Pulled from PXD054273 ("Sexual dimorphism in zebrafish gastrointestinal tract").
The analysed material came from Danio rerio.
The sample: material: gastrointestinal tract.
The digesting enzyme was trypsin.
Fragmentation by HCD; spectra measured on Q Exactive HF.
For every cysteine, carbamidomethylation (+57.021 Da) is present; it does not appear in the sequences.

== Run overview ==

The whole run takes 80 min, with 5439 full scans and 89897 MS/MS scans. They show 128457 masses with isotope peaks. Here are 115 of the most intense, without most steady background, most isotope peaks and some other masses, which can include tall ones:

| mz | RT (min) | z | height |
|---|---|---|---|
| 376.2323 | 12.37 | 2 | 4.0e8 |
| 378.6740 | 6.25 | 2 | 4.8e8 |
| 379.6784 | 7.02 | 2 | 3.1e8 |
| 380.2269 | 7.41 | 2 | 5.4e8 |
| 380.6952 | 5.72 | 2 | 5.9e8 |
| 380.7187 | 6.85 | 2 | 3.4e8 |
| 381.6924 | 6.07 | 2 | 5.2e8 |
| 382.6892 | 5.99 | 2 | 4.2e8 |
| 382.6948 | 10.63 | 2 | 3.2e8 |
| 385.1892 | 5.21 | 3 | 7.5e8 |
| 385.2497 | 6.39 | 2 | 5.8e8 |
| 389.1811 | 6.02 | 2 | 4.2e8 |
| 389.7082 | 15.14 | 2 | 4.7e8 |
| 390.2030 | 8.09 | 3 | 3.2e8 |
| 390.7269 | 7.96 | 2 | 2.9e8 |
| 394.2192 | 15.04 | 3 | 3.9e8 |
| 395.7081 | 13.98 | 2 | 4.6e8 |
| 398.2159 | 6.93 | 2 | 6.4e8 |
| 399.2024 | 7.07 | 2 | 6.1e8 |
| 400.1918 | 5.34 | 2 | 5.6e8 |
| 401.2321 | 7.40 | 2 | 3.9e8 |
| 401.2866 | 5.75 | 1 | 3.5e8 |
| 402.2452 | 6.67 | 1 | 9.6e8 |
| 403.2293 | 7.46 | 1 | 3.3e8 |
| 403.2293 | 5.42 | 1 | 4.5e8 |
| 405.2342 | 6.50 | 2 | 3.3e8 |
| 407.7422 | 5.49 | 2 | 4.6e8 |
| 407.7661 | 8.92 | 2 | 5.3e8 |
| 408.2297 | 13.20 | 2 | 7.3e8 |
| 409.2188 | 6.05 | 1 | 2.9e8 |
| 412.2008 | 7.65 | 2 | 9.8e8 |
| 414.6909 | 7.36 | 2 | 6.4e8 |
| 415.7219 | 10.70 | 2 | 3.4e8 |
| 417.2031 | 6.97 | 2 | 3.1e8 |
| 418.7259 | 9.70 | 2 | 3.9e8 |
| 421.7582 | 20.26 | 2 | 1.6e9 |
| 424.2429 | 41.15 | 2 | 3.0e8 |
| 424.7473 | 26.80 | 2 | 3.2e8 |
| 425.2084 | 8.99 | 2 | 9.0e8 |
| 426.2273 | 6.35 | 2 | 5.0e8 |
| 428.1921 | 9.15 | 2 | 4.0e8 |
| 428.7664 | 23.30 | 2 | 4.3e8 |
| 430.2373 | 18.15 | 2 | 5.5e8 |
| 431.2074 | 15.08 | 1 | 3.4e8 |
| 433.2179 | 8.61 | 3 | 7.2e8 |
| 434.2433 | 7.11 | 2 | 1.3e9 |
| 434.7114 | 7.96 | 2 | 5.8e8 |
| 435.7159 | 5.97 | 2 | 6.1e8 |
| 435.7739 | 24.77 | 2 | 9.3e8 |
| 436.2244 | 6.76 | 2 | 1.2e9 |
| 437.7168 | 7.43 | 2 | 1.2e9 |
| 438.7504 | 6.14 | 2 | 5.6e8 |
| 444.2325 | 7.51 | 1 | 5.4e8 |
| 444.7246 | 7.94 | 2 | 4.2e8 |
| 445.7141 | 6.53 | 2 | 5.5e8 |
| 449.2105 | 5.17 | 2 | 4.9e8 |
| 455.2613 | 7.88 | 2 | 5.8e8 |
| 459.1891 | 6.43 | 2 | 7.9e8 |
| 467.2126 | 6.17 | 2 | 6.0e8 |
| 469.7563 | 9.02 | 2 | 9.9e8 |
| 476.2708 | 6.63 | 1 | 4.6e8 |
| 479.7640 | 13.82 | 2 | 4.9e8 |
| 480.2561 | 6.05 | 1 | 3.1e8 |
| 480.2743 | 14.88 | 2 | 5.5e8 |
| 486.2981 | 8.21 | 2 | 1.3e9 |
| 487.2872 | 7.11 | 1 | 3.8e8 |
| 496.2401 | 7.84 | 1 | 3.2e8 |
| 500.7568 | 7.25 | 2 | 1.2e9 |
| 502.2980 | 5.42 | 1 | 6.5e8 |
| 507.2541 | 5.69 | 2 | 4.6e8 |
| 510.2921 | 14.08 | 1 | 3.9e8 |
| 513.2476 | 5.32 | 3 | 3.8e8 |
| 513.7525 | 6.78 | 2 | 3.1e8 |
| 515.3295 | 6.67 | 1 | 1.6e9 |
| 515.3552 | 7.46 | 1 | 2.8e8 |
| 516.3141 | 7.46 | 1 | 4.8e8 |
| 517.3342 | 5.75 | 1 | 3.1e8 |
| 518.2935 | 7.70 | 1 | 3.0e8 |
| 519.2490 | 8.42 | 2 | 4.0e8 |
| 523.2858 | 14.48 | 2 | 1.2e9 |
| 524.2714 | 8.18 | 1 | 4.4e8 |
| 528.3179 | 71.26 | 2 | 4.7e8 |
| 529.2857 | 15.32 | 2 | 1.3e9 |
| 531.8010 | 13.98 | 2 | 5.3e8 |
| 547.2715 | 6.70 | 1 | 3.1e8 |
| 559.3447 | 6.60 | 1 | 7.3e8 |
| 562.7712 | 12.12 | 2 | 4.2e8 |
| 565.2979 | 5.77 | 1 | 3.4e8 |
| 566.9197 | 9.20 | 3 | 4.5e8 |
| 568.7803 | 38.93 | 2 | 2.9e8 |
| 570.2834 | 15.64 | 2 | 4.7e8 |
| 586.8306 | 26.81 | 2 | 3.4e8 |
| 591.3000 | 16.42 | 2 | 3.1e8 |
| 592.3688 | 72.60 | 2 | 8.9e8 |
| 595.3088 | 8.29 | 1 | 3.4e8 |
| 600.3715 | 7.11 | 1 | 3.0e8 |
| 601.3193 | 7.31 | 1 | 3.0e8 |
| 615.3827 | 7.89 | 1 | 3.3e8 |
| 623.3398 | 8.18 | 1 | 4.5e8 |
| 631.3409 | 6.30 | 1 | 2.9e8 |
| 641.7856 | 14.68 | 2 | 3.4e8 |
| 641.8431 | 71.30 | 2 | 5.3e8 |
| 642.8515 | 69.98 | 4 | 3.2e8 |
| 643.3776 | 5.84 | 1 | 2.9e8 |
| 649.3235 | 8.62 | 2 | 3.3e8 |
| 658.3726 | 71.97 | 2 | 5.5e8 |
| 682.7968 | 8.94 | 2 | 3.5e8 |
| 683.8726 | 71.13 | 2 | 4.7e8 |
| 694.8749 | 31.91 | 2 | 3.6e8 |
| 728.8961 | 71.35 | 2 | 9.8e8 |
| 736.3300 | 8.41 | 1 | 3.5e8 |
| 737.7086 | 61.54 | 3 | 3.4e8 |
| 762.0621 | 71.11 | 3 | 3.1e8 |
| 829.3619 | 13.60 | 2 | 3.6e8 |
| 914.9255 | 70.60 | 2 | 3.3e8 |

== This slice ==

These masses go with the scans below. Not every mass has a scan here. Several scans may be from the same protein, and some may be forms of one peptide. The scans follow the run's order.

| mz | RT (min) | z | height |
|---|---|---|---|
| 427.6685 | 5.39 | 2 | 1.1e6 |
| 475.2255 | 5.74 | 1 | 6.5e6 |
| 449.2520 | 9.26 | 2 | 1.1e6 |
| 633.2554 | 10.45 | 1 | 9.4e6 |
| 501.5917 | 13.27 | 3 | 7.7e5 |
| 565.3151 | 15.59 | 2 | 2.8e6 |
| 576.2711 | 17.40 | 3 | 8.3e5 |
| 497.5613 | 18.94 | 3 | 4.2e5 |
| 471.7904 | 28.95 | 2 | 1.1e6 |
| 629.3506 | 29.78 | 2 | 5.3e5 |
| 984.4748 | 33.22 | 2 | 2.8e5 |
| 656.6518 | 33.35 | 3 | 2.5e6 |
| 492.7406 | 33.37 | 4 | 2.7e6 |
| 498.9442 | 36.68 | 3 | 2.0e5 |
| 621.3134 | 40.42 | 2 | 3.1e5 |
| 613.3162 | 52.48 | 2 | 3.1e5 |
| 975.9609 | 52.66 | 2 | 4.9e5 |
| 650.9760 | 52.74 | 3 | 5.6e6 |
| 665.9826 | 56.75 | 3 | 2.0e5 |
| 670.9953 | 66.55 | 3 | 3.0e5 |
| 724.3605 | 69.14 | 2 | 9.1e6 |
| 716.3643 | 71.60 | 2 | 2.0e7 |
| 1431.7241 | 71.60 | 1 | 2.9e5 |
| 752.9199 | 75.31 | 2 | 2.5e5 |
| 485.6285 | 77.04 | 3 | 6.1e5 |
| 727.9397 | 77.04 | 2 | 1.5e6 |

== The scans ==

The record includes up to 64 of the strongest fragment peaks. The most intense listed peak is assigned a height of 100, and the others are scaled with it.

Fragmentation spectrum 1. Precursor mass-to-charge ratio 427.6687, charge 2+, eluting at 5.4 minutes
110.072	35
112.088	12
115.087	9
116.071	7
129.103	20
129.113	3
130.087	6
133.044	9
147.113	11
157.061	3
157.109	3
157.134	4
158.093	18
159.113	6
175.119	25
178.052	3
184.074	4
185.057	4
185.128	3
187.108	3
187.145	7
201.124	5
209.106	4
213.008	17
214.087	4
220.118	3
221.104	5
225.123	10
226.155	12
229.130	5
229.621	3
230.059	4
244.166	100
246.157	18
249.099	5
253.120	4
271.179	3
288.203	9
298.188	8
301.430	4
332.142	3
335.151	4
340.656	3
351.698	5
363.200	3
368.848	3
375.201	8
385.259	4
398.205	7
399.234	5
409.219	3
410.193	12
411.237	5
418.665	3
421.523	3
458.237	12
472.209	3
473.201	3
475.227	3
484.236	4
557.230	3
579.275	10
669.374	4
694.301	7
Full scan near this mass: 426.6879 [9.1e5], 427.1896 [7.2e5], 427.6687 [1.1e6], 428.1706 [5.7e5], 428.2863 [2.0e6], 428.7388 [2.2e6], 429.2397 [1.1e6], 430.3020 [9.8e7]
Plausible peptides: no peptide assigned

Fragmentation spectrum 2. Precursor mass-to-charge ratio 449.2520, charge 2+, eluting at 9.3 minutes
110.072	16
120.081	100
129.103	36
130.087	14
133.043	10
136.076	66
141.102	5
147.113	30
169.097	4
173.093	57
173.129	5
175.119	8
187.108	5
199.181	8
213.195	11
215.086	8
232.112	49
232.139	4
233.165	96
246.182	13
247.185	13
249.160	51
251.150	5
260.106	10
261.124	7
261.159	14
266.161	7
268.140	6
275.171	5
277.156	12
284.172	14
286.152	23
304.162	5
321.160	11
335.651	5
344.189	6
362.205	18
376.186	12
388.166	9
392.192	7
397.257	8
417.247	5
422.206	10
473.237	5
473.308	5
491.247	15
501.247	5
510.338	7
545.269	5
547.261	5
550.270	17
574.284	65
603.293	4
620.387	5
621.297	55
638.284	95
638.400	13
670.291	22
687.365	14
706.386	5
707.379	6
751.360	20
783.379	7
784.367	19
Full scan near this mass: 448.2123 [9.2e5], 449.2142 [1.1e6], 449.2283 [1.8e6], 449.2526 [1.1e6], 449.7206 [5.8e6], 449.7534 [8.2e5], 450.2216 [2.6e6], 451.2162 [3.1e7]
Plausible peptides: {"CVQIIHK": "99%"}
From: Armadillo-like helical domain-containing protein 3 (armh3, Q6PGW3)
Fragment matches: 110.07 imm(H), 129.10 y1-H2O, 130.09 y1-NH3, 133.04 a1, 147.11 y1, 232.11 a2, 260.11 b2, 266.16 y2-H2O, 284.17 y2, 388.17 b3, 397.26 y3, 501.25 b4, 510.34 y4, 638.40 y5

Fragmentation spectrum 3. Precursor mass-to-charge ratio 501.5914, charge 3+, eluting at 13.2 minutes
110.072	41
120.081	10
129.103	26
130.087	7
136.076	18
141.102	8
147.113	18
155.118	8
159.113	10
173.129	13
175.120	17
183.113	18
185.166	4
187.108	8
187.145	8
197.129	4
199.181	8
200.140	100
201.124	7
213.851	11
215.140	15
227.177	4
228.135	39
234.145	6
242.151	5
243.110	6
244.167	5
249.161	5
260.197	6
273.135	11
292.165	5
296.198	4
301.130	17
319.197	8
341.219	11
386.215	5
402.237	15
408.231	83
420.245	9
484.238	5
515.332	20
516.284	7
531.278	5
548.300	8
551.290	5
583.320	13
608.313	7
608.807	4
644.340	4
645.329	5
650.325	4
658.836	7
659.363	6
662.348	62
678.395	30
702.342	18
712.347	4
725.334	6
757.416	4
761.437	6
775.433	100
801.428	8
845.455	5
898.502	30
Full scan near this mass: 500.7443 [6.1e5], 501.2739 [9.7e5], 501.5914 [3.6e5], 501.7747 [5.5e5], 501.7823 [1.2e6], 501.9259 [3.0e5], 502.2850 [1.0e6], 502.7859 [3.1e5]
Plausible peptides: {"VSTNAGQWKEPASK": "90%"}
From: Armadillo-like helical domain-containing protein 3 (armh3, Q6PGW3)
Fragment matches: 129.10 y1-H2O, 130.09 y1-NH3, 147.11 y1, 159.11 a2, 187.11 b2, 234.15 y2, 402.24 y4, 531.28 y5, 551.29 y10^2, 608.31 y11^2, 650.33 y12-NH3^2, 658.84 y12^2, 845.46 y7

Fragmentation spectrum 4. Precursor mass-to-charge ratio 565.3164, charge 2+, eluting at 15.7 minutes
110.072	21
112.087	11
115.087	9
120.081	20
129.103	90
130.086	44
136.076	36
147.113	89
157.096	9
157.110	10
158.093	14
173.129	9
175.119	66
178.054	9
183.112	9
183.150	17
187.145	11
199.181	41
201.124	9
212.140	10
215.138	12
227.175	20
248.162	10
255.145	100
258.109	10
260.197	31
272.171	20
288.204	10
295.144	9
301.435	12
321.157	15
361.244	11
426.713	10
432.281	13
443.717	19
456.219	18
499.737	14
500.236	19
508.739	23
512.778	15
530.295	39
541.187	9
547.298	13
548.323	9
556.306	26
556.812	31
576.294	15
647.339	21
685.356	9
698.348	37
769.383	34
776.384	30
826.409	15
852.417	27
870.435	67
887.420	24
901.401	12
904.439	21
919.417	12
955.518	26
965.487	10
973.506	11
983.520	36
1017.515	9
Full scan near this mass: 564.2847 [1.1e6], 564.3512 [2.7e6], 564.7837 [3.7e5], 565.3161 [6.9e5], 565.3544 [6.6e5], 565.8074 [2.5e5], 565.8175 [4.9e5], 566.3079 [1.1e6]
Plausible peptides: {"RPSDLEATLK": "99%"}
From: Uncharacterized protein LOC393330 (zgc:64002, F1QUL7)
Fragment matches: 112.09 imm(R-NH3), 129.10 y1-H2O, 130.09 y1-NH3, 147.11 y1, 260.20 y2, 361.24 y3, 426.71 b8-H2O^2, 432.28 y4, 456.22 b4, 556.31 parent-H2O^2, 556.81 parent-H2O^2 isotope, 698.35 b6, 769.38 b7, 852.42 b8-H2O, 870.44 b8, 955.52 y9-H2O, 973.51 y9, 983.52 b9

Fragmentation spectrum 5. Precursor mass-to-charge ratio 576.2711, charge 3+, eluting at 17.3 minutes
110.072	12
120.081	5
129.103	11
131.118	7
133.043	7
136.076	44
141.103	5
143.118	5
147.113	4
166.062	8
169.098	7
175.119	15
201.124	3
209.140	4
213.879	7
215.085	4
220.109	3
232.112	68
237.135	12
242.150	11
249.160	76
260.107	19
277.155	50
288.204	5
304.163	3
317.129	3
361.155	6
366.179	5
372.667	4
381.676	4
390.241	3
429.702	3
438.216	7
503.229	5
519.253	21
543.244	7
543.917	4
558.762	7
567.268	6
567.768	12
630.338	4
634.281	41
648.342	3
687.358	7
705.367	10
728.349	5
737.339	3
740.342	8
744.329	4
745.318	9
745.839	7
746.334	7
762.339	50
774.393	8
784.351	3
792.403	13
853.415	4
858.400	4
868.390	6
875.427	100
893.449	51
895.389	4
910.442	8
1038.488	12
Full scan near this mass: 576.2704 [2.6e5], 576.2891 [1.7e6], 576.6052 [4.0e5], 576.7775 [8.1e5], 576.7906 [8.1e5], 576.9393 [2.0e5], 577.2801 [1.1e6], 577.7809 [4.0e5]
Plausible peptides: {"VHELDQHQYCELR": "90%"}
From: Proteasome activator complex subunit 1 (psme1, Q9PTH5)
Fragment matches: 110.07 imm(H), 133.04 imm(C(cam)), 136.08 imm(Y), 175.12 y1, 209.14 a2, 237.14 b2, 288.20 y2, 366.18 b3, 503.23 y7^2, 567.27 y8^2, 740.34 y5, 745.84 y11^2

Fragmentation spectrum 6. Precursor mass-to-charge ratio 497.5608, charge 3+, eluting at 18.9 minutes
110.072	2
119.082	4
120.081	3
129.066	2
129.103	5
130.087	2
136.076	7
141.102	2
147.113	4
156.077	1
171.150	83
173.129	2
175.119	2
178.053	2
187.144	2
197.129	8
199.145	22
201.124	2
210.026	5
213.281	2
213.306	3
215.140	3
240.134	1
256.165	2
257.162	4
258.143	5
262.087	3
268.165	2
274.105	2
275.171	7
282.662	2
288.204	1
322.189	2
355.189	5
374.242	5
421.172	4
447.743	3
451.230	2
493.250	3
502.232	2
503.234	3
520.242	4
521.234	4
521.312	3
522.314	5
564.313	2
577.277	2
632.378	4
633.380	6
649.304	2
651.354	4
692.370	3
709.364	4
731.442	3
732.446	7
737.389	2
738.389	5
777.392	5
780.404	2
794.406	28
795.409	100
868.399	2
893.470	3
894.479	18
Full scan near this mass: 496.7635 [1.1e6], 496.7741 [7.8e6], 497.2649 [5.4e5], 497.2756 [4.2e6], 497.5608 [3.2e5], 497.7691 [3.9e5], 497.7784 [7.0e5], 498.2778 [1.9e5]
Relative to scan 5, the neutral mass is about 236.13 Da lighter. Shared peaks include scan 5's y1, y2 and y7^2.
Plausible peptides: {"ELDQHQYCELR": "65%", "something else": "35%"}
From: Proteasome activator complex subunit 1 (psme1, Q9PTH5), if the peptide is right
Fragment matches: 110.07 imm(H), 136.08 imm(Y), 175.12 y1, 215.14 a2, 288.20 y2, 503.23 y7^2, 577.28 y4, 868.40 y6

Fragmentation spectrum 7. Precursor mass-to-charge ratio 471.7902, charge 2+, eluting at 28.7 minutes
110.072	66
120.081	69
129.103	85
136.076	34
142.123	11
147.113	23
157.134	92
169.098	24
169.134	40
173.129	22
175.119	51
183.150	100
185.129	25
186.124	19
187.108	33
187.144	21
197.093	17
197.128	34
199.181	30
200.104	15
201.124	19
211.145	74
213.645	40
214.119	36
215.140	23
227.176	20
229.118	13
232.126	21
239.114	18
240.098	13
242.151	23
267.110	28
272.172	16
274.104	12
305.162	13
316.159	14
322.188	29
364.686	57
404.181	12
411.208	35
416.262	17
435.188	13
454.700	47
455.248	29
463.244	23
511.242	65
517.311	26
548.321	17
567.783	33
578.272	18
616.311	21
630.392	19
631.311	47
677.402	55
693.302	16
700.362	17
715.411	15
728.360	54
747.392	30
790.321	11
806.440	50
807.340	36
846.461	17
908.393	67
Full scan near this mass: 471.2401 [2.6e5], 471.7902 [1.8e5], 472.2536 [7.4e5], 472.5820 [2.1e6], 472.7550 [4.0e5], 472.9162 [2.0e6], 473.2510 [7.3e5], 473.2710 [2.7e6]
Plausible peptides: {"GAALITAVAR": "90%"}
From: Hexokinase-2 (hkdc1, B8A5H6)
Fragment matches: 175.12 y1, 200.10 b3, 416.26 y4, 517.31 y5, 630.39 y6

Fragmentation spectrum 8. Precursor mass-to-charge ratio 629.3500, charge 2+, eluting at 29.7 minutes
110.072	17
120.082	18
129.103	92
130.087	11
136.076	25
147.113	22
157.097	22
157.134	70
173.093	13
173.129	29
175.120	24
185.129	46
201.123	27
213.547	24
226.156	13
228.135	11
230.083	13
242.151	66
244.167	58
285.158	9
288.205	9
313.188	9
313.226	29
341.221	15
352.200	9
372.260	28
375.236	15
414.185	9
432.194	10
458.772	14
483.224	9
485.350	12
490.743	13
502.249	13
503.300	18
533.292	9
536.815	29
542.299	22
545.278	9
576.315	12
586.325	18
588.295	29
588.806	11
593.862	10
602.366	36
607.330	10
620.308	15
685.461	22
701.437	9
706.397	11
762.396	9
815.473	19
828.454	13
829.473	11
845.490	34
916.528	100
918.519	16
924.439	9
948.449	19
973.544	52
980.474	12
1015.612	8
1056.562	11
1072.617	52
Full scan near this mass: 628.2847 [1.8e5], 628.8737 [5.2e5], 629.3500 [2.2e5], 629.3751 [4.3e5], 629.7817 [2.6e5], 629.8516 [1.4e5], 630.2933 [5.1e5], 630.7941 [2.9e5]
Plausible peptides: {"GVQGTNVVQSLR": "99%"}
From: Hexokinase-2 (hkdc1, B8A5H6)
Fragment matches: 129.10 a2, 157.10 b2, 175.12 y1, 285.16 b3, 288.21 y2, 313.19 internal NVV, 375.24 y3, 458.77 y8^2, 503.30 y4, 542.30 y10-H2O^2, 602.37 y5, 701.44 y6, 815.47 y7, 916.53 y8, 973.54 y9
Apparently also in the isolation window: ALGVACSIIKPK [z=2] - 147.11 y1, 185.13 b2, 242.15 b3, 244.17 y2, 341.22 b4, 485.35 y4, 685.46 y6

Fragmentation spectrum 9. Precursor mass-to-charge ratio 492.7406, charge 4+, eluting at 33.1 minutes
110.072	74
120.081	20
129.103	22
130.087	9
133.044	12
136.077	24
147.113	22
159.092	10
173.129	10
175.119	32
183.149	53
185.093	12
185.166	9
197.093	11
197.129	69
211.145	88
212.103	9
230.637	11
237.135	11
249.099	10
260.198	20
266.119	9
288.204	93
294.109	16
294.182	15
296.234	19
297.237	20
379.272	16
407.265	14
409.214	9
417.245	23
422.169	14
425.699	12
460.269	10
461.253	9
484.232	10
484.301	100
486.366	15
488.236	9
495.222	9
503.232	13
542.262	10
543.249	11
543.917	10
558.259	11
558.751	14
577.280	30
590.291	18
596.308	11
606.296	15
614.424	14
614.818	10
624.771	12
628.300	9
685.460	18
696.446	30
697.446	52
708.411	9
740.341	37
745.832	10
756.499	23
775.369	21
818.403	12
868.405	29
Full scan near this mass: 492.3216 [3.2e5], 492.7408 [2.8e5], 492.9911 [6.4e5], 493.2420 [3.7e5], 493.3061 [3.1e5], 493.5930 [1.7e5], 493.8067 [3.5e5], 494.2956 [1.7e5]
Against scan 5, this peptide measures about 241.14 Da heavier. The peaks in common include that scan's y1, y2, y5, y7^2 and y11^2.
Plausible peptides: {"QLVHELDQHQYCELR": "99%"}
From: Proteasome activator complex subunit 1 (psme1, Q9PTH5)
Fragment matches: 110.07 imm(H), 133.04 imm(C(cam)), 136.08 imm(Y), 175.12 y1, 230.64 b4-H2O^2, 288.20 y2, 409.21 b7-H2O^2, 417.25 y3, 425.70 y6-H2O^2, 460.27 b4-H2O, 461.25 b4-NH3, 488.24 parent-H2O^4, 495.22 internal HELD, 503.23 y7^2, 542.26 b9-NH3^2, 543.25 y12^3, 558.26 y8-H2O^2, 558.75 y8-NH3^2, 577.28 y4, 590.29 b5-NH3, 606.30 b10-NH3^2, 614.82 b10^2, 624.77 y9^2, 740.34 y5, 745.83 y11^2, 818.40 b7-NH3, 868.41 y6

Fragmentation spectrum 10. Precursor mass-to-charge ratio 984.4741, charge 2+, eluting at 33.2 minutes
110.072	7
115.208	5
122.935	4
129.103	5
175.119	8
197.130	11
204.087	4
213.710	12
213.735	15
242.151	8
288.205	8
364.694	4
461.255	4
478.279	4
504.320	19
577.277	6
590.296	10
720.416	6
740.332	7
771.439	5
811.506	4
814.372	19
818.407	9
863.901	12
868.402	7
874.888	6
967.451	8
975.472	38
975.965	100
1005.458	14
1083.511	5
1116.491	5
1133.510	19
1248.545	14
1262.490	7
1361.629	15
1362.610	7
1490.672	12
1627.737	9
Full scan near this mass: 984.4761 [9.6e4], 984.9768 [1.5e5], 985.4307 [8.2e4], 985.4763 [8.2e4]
The same neutral mass as scan 9, in a different charge state and at about the same time. Shared peaks include scan 9's y1, y2, y4, y5 and y6.
Plausible peptides: {"QLVHELDQHQYCELR": "99%"}
From: Proteasome activator complex subunit 1 (psme1, Q9PTH5)
Fragment matches: 110.07 imm(H), 175.12 y1, 242.15 b2, 288.21 y2, 461.26 b4-NH3, 478.28 b4, 577.28 y4, 590.30 b5-NH3, 720.42 b6, 740.33 y5, 814.37 y12^2, 818.41 b7-NH3, 863.90 y13^2, 868.40 y6, 975.47 parent-H2O^2, 975.97 parent-NH3^2, 1005.46 y7, 1083.51 b9-NH3, 1116.49 y8-NH3, 1133.51 y8, 1248.55 y9, 1361.63 y10, 1490.67 y11, 1627.74 y12

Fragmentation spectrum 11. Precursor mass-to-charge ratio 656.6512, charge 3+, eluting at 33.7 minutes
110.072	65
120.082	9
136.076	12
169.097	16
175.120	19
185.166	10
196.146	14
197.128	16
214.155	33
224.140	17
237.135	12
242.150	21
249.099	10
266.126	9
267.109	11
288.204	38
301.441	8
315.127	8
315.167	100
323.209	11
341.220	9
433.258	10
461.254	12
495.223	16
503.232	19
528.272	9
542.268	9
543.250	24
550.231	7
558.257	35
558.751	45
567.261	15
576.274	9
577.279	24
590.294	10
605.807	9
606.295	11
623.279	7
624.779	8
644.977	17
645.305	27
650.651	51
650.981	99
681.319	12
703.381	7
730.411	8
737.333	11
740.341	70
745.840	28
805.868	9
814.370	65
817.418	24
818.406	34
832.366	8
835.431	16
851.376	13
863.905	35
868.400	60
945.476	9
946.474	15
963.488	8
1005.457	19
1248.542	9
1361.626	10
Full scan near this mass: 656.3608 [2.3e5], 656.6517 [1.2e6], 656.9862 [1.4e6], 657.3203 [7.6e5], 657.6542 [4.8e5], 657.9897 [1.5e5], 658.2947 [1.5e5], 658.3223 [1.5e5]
The same neutral mass as scan 9, in a different charge state. Shared peaks include scan 9's y2, y4, y5, y6, y7^2, y9^2, y11^2 and y12^3.
Plausible peptides: {"QLVHELDQHQYCELR": "99%"}
From: Proteasome activator complex subunit 1 (psme1, Q9PTH5)
Fragment matches: 110.07 imm(H), 136.08 imm(Y), 175.12 y1, 214.16 a2, 224.14 b2-H2O, 237.14 internal VH, 242.15 b2, 249.10 internal HE-H2O, 266.13 internal QH, 267.11 internal HE, 288.20 y2, 323.21 b3-H2O, 341.22 b3, 461.25 b4-NH3, 495.22 internal HELD, 503.23 y7^2, 542.27 b9-NH3^2, 543.25 y12^3, 558.26 y8-H2O^2, 558.75 y8-NH3^2, 567.26 y8^2, 576.27 y13^3, 577.28 y4, 590.29 b5-NH3, 605.81 b10-H2O^2, 606.30 b10-NH3^2, 624.78 y9^2, 650.65 parent-H2O^3, 650.98 parent-NH3^3, 681.32 y10^2, 703.38 b6-NH3, 737.33 y11-NH3^2, 740.34 y5, 745.84 y11^2, 814.37 y12^2, 817.42 b7-H2O, 818.41 b7-NH3, 832.37 b13-NH3^2, 835.43 b7, 851.38 y6-NH3, 863.91 y13^2, 868.40 y6, 945.48 b8-H2O, 946.47 b8-NH3, 963.49 b8, 1005.46 y7, 1248.54 y9, 1361.63 y10

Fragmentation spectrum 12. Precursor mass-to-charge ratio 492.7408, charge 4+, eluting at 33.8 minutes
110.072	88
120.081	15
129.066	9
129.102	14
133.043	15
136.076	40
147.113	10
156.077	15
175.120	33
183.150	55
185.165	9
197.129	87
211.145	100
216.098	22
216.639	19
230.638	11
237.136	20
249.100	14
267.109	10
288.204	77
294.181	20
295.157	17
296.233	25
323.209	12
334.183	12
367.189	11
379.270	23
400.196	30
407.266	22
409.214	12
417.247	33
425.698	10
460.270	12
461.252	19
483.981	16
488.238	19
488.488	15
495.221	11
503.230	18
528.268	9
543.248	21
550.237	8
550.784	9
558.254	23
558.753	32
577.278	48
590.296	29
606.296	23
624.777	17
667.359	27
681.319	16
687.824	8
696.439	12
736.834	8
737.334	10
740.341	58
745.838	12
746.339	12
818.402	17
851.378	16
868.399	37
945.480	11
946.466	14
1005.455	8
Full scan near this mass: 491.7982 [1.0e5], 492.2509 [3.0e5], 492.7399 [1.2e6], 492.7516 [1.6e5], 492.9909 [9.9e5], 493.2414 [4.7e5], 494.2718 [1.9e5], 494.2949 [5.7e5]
Same neutral mass as scan 10, in a different charge state. The peaks in common include scan 10's y1, y2, y4, y5, y6 and y7.
Plausible peptides: {"QLVHELDQHQYCELR": "99%"}
From: Proteasome activator complex subunit 1 (psme1, Q9PTH5)
Fragment matches: 110.07 imm(H), 133.04 imm(C(cam)), 136.08 imm(Y), 175.12 y1, 230.64 b4-H2O^2, 237.14 internal VH, 249.10 internal HE-H2O, 267.11 internal HE, 288.20 y2, 295.16 b5-H2O^2, 323.21 b3-H2O, 409.21 b7-H2O^2, 417.25 y3, 425.70 y6-H2O^2, 460.27 b4-H2O, 461.25 b4-NH3, 488.24 parent-H2O^4, 488.49 parent-NH3^4, 495.22 internal HELD, 503.23 y7^2, 543.25 y12^3, 550.78 b9^2, 558.25 y8-H2O^2, 558.75 y8-NH3^2, 577.28 y4, 590.30 b5-NH3, 606.30 b10-NH3^2, 624.78 y9^2, 681.32 y10^2, 687.82 b11-NH3^2, 736.83 y11-H2O^2, 737.33 y11-H2O^2 isotope, 740.34 y5, 745.84 y11^2, 746.34 y11^2 isotope, 818.40 b7-NH3, 851.38 y6-NH3, 868.40 y6, 945.48 b8-H2O, 946.47 b8-NH3, 1005.46 y7

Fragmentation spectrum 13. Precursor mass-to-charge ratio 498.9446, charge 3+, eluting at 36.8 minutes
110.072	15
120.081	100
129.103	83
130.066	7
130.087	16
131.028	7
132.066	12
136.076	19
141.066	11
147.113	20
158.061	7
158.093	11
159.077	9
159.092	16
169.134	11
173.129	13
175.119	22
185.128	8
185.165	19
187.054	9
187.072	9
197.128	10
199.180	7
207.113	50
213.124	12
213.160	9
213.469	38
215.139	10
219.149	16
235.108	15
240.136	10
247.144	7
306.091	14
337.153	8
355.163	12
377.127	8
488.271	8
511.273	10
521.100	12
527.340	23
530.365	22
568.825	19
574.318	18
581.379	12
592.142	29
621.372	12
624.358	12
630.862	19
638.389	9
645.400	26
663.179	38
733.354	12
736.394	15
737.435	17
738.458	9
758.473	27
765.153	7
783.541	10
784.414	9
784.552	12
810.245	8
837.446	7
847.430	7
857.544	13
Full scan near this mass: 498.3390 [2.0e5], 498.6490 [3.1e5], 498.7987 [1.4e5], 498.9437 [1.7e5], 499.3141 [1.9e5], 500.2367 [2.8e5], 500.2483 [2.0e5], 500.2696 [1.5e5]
Plausible peptides: {"SFLTATHLIAHQR": "90%"}
From: Uncharacterized protein isoform X1 (zgc:174890, A0AC58JFM7)
Fragment matches: 110.07 imm(H), 120.08 imm(F), 158.09 y1-NH3, 175.12 y1, 207.11 a2, 235.11 b2, 488.27 y8^2, 511.27 y4, 574.32 y10^2, 624.36 y5, 630.86 y11^2, 737.44 y6

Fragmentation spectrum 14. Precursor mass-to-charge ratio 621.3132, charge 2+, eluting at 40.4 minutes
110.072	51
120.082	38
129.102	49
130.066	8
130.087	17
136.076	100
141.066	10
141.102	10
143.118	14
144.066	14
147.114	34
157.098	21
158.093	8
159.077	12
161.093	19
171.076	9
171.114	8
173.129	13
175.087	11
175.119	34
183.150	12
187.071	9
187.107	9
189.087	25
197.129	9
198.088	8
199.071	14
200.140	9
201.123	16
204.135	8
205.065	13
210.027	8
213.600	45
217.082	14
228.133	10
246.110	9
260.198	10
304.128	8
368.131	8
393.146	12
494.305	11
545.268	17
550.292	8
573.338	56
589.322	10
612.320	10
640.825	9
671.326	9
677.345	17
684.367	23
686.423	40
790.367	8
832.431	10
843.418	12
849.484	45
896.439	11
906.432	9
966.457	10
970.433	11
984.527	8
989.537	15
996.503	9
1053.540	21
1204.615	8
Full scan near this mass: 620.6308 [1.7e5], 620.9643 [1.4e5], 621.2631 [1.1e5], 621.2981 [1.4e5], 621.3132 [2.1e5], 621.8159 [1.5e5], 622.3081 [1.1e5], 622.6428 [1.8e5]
Plausible peptides: {"TSGM(+15.99)YLGEIVR": "99%"}
From: Hexokinase-2 (hkdc1, B8A5H6)
Fragment matches: 136.08 imm(Y), 158.09 y1-NH3, 161.09 a2, 171.08 b2-H2O, 175.12 y1, 189.09 b2, 246.11 b3, 393.15 b4, 573.34 y5, 686.42 y6, 849.48 y7, 989.54 y9-CH4SO, 996.50 y8, 1053.54 y9

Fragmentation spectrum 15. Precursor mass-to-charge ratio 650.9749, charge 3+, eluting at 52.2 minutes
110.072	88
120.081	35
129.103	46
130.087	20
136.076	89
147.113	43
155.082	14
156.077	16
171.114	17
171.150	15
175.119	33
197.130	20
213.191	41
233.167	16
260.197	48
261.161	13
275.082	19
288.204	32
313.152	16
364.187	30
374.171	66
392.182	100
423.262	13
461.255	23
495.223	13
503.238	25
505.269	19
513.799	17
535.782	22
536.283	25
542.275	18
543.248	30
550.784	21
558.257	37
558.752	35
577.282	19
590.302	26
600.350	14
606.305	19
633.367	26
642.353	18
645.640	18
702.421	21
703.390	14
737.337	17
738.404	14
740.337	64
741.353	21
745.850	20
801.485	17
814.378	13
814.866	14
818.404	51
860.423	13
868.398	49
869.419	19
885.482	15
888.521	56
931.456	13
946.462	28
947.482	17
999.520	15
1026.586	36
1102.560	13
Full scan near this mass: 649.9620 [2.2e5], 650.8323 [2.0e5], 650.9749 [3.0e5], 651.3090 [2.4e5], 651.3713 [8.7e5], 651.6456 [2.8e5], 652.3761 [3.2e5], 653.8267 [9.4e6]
Against scan 11, this peptide measures about 17.03 Da lighter. Recurring here: scan 11's y1, y2, y4, y5, y6, y7^2, y11^2 and y12^2. Moved by the same mass: scan 11's b7 to 818.40, b8 to 946.46.
Plausible peptides: {"(-17.03)-QLVHELDQHQYCELR": "99%"}
From: Proteasome activator complex subunit 1 (psme1, Q9PTH5)
Fragment matches: 110.07 imm(H), 136.08 imm(Y), 175.12 y1, 197.13 a2, 288.20 y2, 461.26 b4, 495.22 internal HELD, 503.24 y7^2, 542.28 b9^2, 558.26 y8-H2O^2, 558.75 y8-NH3^2, 577.28 y4, 590.30 b5, 606.31 b10^2, 703.39 b6, 737.34 y11-NH3^2, 740.34 y5, 745.85 y11^2, 814.38 y12^2, 818.40 b7, 868.40 y6, 946.46 b8

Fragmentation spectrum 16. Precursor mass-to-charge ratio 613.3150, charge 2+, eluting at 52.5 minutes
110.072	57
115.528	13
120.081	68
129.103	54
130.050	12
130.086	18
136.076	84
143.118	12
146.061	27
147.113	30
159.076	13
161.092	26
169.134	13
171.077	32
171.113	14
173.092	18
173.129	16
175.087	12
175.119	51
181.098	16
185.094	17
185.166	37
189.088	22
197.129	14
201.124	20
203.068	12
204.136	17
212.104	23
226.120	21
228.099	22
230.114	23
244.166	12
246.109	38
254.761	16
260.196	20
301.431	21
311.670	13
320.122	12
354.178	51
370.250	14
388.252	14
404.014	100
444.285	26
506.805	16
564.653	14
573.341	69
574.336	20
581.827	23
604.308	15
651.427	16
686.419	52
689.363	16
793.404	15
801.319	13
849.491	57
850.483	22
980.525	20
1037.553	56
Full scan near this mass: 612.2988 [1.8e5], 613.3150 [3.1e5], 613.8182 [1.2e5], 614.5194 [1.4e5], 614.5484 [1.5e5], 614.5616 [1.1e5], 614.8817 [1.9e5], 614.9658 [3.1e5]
Against scan 14, the neutral mass is about 16.00 Da lighter. Recurring here: scan 14's b2, b3, y1, y5, y6 and y7. Shifted by that mass: scan 14's y8 to 980.53, y9 to 1037.55.
Plausible peptides: {"TSGMYLGEIVR": "99%"}
From: Hexokinase-2 (hkdc1, B8A5H6)
Fragment matches: 136.08 imm(Y), 161.09 a2, 171.08 b2-H2O, 175.12 y1, 189.09 b2, 228.10 b3-H2O, 246.11 b3, 370.25 y3-NH3, 573.34 y5, 604.31 parent-H2O^2, 686.42 y6, 849.49 y7, 980.53 y8, 1037.55 y9

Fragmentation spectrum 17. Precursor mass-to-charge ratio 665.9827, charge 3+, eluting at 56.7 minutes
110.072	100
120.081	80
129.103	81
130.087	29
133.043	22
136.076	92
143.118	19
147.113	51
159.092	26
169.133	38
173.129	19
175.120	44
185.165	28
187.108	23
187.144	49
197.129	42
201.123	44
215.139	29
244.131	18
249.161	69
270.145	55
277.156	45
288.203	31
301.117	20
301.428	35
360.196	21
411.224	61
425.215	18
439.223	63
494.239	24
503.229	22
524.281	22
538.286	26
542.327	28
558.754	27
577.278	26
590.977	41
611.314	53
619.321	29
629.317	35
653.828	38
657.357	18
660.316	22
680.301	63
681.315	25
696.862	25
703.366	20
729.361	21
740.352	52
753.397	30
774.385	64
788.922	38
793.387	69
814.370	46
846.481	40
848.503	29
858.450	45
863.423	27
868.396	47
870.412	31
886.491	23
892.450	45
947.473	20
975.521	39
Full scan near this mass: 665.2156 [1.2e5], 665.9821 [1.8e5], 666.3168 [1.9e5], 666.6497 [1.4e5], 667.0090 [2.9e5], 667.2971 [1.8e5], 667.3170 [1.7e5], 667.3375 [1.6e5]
Compared with scan 12, this peptide measures about 27.99 Da heavier. The peaks in common include that scan's y1, y2, y4, y5, y6, y7^2 and y10^2.
Plausible peptides: {"(+27.99)-QLVHELDQHQYCELR": "85%", "something else": "15%"}
From: Proteasome activator complex subunit 1 (psme1, Q9PTH5)
Fragment matches: 110.07 imm(H), 133.04 imm(C(cam)), 136.08 imm(Y), 175.12 y1, 270.15 b2, 288.20 y2, 494.24 internal LDQH, 503.23 y7^2, 558.75 y8-NH3^2, 577.28 y4, 660.32 parent-NH3^3, 681.32 y10^2, 740.35 y5, 814.37 y12^2, 863.42 b7, 868.40 y6

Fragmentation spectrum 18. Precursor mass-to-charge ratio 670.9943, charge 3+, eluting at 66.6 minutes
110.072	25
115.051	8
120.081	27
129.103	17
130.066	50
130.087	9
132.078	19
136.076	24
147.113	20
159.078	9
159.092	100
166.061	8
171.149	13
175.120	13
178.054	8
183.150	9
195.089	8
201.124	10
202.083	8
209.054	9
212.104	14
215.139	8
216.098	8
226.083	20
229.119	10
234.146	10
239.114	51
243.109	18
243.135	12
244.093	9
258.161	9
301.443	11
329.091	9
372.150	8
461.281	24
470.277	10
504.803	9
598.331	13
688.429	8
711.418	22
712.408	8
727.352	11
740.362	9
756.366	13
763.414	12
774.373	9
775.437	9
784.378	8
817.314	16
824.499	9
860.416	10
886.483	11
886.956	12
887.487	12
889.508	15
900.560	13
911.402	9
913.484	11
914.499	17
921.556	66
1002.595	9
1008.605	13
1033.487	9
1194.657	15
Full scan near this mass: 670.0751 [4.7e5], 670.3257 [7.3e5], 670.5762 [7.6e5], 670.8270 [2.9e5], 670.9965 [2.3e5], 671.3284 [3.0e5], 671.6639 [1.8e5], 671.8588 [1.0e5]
Plausible peptides: {"NQEGCLDWSPILQHVSK": "99%"}
From: Uncharacterized protein LOC393330 (zgc:64002, F1QUL7)
Fragment matches: 110.07 imm(H), 129.10 y1-H2O, 130.09 y1-NH3, 147.11 y1, 159.09 imm(W), 226.08 b2-NH3, 234.15 y2, 243.11 b2, 372.15 b3, 461.28 y8^2, 470.28 y4, 504.80 y9^2, 598.33 y5, 711.42 y6, 817.31 b7, 824.50 y7, 921.56 y8, 1194.66 y10

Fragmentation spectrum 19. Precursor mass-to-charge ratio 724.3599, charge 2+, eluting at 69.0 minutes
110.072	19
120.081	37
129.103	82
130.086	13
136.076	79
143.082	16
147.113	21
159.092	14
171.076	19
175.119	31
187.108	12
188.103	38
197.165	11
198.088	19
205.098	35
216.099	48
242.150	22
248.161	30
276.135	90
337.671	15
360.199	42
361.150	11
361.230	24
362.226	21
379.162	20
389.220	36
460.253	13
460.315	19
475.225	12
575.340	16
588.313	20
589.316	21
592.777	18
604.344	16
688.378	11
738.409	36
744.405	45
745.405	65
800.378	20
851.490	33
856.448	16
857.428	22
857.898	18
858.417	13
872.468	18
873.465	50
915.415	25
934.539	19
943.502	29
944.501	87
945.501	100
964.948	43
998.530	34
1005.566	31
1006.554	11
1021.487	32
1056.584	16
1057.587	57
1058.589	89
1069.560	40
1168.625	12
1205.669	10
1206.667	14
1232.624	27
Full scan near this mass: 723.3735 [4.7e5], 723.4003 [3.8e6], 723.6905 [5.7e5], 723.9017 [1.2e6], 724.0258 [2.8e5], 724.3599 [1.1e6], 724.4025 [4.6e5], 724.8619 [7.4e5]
Plausible peptides: {"NTYAM(+15.99)LYDVITK": "99%"}
From: Proteasome activator complex subunit 1 (psme1, Q9PTH5)
Fragment matches: 129.10 y1-H2O, 130.09 y1-NH3, 136.08 imm(Y), 147.11 y1, 188.10 a2, 198.09 b2-H2O, 216.10 b2, 248.16 y2, 361.15 b3-H2O, 379.16 b3, 460.32 y4, 575.34 y5, 738.41 y6, 851.49 y7, 998.53 y8, 1005.57 y9-CH4SO, 1069.56 y9, 1168.63 y10-CH4SO, 1232.62 y10
Apparently also in the isolation window: FGAILAQGVLDAGGR [z=2] - 175.12 y1, 205.10 b2, 276.14 b3, 360.20 y4, 389.22 b4, 475.23 y5, 588.31 y6, 744.41 y8, 943.50 y10, 1056.58 y11

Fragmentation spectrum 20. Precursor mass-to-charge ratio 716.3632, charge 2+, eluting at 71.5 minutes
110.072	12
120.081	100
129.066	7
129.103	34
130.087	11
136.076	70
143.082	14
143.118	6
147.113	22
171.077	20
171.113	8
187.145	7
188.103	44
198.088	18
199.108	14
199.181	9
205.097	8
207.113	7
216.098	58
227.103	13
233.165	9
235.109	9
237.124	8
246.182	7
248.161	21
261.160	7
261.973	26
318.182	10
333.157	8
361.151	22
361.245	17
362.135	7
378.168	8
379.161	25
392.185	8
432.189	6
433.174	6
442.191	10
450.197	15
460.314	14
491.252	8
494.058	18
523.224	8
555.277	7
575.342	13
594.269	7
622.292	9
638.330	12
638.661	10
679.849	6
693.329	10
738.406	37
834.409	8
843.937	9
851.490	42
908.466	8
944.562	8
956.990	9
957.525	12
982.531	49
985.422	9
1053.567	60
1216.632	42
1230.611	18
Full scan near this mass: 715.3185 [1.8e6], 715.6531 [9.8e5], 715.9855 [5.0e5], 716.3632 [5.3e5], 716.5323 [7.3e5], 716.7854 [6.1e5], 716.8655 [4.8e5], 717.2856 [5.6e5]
Compared with scan 19, the neutral mass is about 15.99 Da lighter. The peaks in common include scan 19's b2, b3, y1, y2, y4, y5, y6 and y7. Shifted by that mass: scan 19's y8 to 982.53, y9 to 1053.57, y10 to 1216.63.
Plausible peptides: {"NTYAMLYDVITK": "99%"}
From: Proteasome activator complex subunit 1 (psme1, Q9PTH5)
Fragment matches: 129.10 y1-H2O, 130.09 y1-NH3, 136.08 imm(Y), 147.11 y1, 188.10 a2, 198.09 b2-H2O, 207.11 internal YA-CO, 216.10 b2, 235.11 internal YA, 248.16 y2, 361.15 b3-H2O, 361.25 y3, 362.14 b3-NH3, 378.17 internal YDV, 379.16 b3, 392.19 internal LYD, 432.19 b4-H2O, 433.17 b4-NH3, 450.20 b4, 460.31 y4, 491.25 internal LYDV, 523.22 internal MLYD, 575.34 y5, 738.41 y6, 851.49 y7, 982.53 y8, 1053.57 y9, 1216.63 y10

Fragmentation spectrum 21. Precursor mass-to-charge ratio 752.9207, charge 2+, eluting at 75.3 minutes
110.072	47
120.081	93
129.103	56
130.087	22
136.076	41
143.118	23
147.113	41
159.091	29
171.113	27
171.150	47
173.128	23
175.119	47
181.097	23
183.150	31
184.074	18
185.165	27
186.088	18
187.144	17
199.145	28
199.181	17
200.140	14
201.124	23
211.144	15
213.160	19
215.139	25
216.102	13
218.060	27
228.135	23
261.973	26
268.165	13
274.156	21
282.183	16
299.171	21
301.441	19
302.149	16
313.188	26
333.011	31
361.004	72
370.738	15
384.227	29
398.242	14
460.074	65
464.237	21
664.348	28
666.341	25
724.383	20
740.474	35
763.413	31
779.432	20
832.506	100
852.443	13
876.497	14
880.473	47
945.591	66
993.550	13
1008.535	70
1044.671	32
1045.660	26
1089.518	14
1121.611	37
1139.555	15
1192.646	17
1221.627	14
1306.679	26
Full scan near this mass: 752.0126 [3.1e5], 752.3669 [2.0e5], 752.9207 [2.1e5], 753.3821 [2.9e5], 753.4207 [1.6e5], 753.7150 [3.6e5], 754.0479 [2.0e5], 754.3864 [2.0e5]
Plausible peptides: {"VVNALQTLCALFR": "99%"}
From: Armadillo-like helical domain-containing protein 3 (armh3, Q6PGW3)
Fragment matches: 120.08 imm(F), 171.15 a2, 175.12 y1, 199.15 b2, 299.17 internal NAL, 313.19 b3, 384.23 b4, 398.24 internal VNAL, 666.34 y5, 779.43 y6, 880.47 y7, 1008.54 y8, 1121.61 y9, 1192.65 y10, 1306.68 y11
Apparently also in the isolation window: LGEHNIVINEGTEQFITSEK [z=3] - 147.11 y1, 171.11 b2, 464.24 y4, 763.41 b7, 852.44 y7, 876.50 b8, 1139.56 y10

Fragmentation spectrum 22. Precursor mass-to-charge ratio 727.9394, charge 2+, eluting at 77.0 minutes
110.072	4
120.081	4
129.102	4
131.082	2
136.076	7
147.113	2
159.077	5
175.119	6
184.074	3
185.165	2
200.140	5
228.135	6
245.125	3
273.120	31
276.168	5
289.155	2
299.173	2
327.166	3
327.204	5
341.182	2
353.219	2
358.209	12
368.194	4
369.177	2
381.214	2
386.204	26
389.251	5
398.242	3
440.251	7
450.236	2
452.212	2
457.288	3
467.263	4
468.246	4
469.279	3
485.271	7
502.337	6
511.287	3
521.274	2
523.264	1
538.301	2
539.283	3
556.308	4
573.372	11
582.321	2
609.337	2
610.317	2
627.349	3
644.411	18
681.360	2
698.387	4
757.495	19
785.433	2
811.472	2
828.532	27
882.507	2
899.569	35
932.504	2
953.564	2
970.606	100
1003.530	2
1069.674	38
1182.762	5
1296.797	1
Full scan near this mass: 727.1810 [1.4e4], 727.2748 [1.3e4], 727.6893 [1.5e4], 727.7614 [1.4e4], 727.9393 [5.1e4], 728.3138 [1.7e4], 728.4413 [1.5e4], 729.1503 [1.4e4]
Plausible peptides: {"SANLVAAALAAILTR": "99%"}
From: Hexokinase-2 (hkdc1, B8A5H6)
Fragment matches: 131.08 a2, 159.08 b2, 175.12 y1, 200.14 internal NL-CO, 228.14 internal NL, 245.13 a3, 273.12 b3, 276.17 y2, 299.17 internal ANL, 327.20 internal NLV, 358.21 a4, 368.19 b4-H2O, 369.18 b4-NH3, 386.20 b4, 389.25 y3, 398.24 internal ANLV, 467.26 b5-H2O, 468.25 b5-NH3, 485.27 b5, 502.34 y4, 538.30 b6-H2O, 539.28 b6-NH3, 556.31 b6, 573.37 y5, 609.34 b7-H2O, 610.32 b7-NH3, 627.35 b7, 644.41 y6, 681.36 b8-NH3, 698.39 b8, 757.50 y7, 811.47 b9, 828.53 y8, 882.51 b10, 899.57 y9, 970.61 y10, 1069.67 y11, 1182.76 y12, 1296.80 y13

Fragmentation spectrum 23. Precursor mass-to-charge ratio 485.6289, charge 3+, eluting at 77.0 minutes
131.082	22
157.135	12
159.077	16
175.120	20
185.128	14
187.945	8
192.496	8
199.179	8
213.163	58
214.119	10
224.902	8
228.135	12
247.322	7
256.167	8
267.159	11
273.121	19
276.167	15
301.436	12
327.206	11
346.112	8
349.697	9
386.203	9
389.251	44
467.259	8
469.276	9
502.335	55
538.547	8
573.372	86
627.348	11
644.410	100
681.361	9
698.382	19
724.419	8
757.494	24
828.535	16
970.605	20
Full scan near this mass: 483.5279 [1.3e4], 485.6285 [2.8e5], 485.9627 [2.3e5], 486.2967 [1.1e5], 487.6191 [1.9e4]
Same neutral mass as scan 22, in a different charge state and at about the same time. Recurring here: scan 22's y2, y3, y4, y5, y6, y7, y8 and y10.
Plausible peptides: {"SANLVAAALAAILTR": "99%"}
From: Hexokinase-2 (hkdc1, B8A5H6)
Fragment matches: 131.08 a2, 157.14 internal AL-CO, 159.08 b2, 175.12 y1, 185.13 internal AL, 214.12 internal AAA, 228.14 internal NL, 256.17 internal AAL, 273.12 b3, 276.17 y2, 386.20 b4, 389.25 y3, 467.26 b5-H2O, 502.34 y4, 573.37 y5, 627.35 b7, 644.41 y6, 681.36 b8-NH3, 698.38 b8, 757.49 y7, 828.54 y8, 970.61 y10

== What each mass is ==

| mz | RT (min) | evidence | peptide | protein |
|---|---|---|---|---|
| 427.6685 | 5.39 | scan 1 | not assigned | - |
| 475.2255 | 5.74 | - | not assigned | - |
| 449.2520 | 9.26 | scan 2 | CVQIIHK | armh3 |
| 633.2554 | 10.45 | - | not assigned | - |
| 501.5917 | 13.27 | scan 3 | VSTNAGQWKEPASK | armh3 |
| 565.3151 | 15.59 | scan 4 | RPSDLEATLK | Uncharacterized protein LOC393330 (F1QUL7) |
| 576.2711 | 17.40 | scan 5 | VHELDQHQYCELR | psme1 |
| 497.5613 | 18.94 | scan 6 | ELDQHQYCELR (uncertain) | psme1, if the peptide is right |
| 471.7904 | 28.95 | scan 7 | GAALITAVAR | hkdc1 |
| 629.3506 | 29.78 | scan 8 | GVQGTNVVQSLR | hkdc1 |
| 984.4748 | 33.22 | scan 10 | QLVHELDQHQYCELR | psme1 |
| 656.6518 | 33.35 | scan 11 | QLVHELDQHQYCELR | psme1 |
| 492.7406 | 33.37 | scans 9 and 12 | QLVHELDQHQYCELR | psme1 |
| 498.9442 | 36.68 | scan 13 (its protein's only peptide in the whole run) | SFLTATHLIAHQR | Uncharacterized protein isoform X1 (A0AC58JFM7) (rests on one peptide) |
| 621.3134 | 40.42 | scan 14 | TSGM(+15.99)YLGEIVR | hkdc1 |
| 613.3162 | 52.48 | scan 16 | TSGMYLGEIVR | hkdc1 |
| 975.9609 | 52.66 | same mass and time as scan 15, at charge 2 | (-17.03)-QLVHELDQHQYCELR | psme1 |
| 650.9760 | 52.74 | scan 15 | (-17.03)-QLVHELDQHQYCELR | psme1 |
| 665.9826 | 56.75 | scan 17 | (+27.99)-QLVHELDQHQYCELR | psme1 |
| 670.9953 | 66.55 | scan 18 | NQEGCLDWSPILQHVSK | Uncharacterized protein LOC393330 (F1QUL7) |
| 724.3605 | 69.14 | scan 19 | NTYAM(+15.99)LYDVITK | psme1 |
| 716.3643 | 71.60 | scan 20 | NTYAMLYDVITK | psme1 |
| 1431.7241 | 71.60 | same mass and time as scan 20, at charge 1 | NTYAMLYDVITK | psme1 |
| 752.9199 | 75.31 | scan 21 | VVNALQTLCALFR | armh3 |
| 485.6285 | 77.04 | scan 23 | SANLVAAALAAILTR | hkdc1 |
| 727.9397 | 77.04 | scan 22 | SANLVAAALAAILTR | hkdc1 |

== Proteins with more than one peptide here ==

- Scans 2, 3 and 21: 3 peptides of Armadillo-like helical domain-containing protein 3 (armh3, Q6PGW3). These scans cover residues 97-109, 471-477 and 572-585 of its 689 residues.
- Scans 4 and 18: 2 peptides of Uncharacterized protein LOC393330 (zgc:64002, F1QUL7). These scans cover residues 102-118 and 123-132 of its 262 residues.
- Scans 5, 9, 10, 11, 12, 15, 17, 19 and 20: 3 peptides of Proteasome activator complex subunit 1 (psme1, Q9PTH5). These scans cover residues 196-210 and 218-229 of its 248 residues. Scan 6 may belong here too.
- Scans 7, 8, 14, 16, 22 and 23: 4 peptides of Hexokinase-2 (hkdc1, B8A5H6). These scans cover residues 179-190, 382-396, 745-755 and 900-909 of its 919 residues.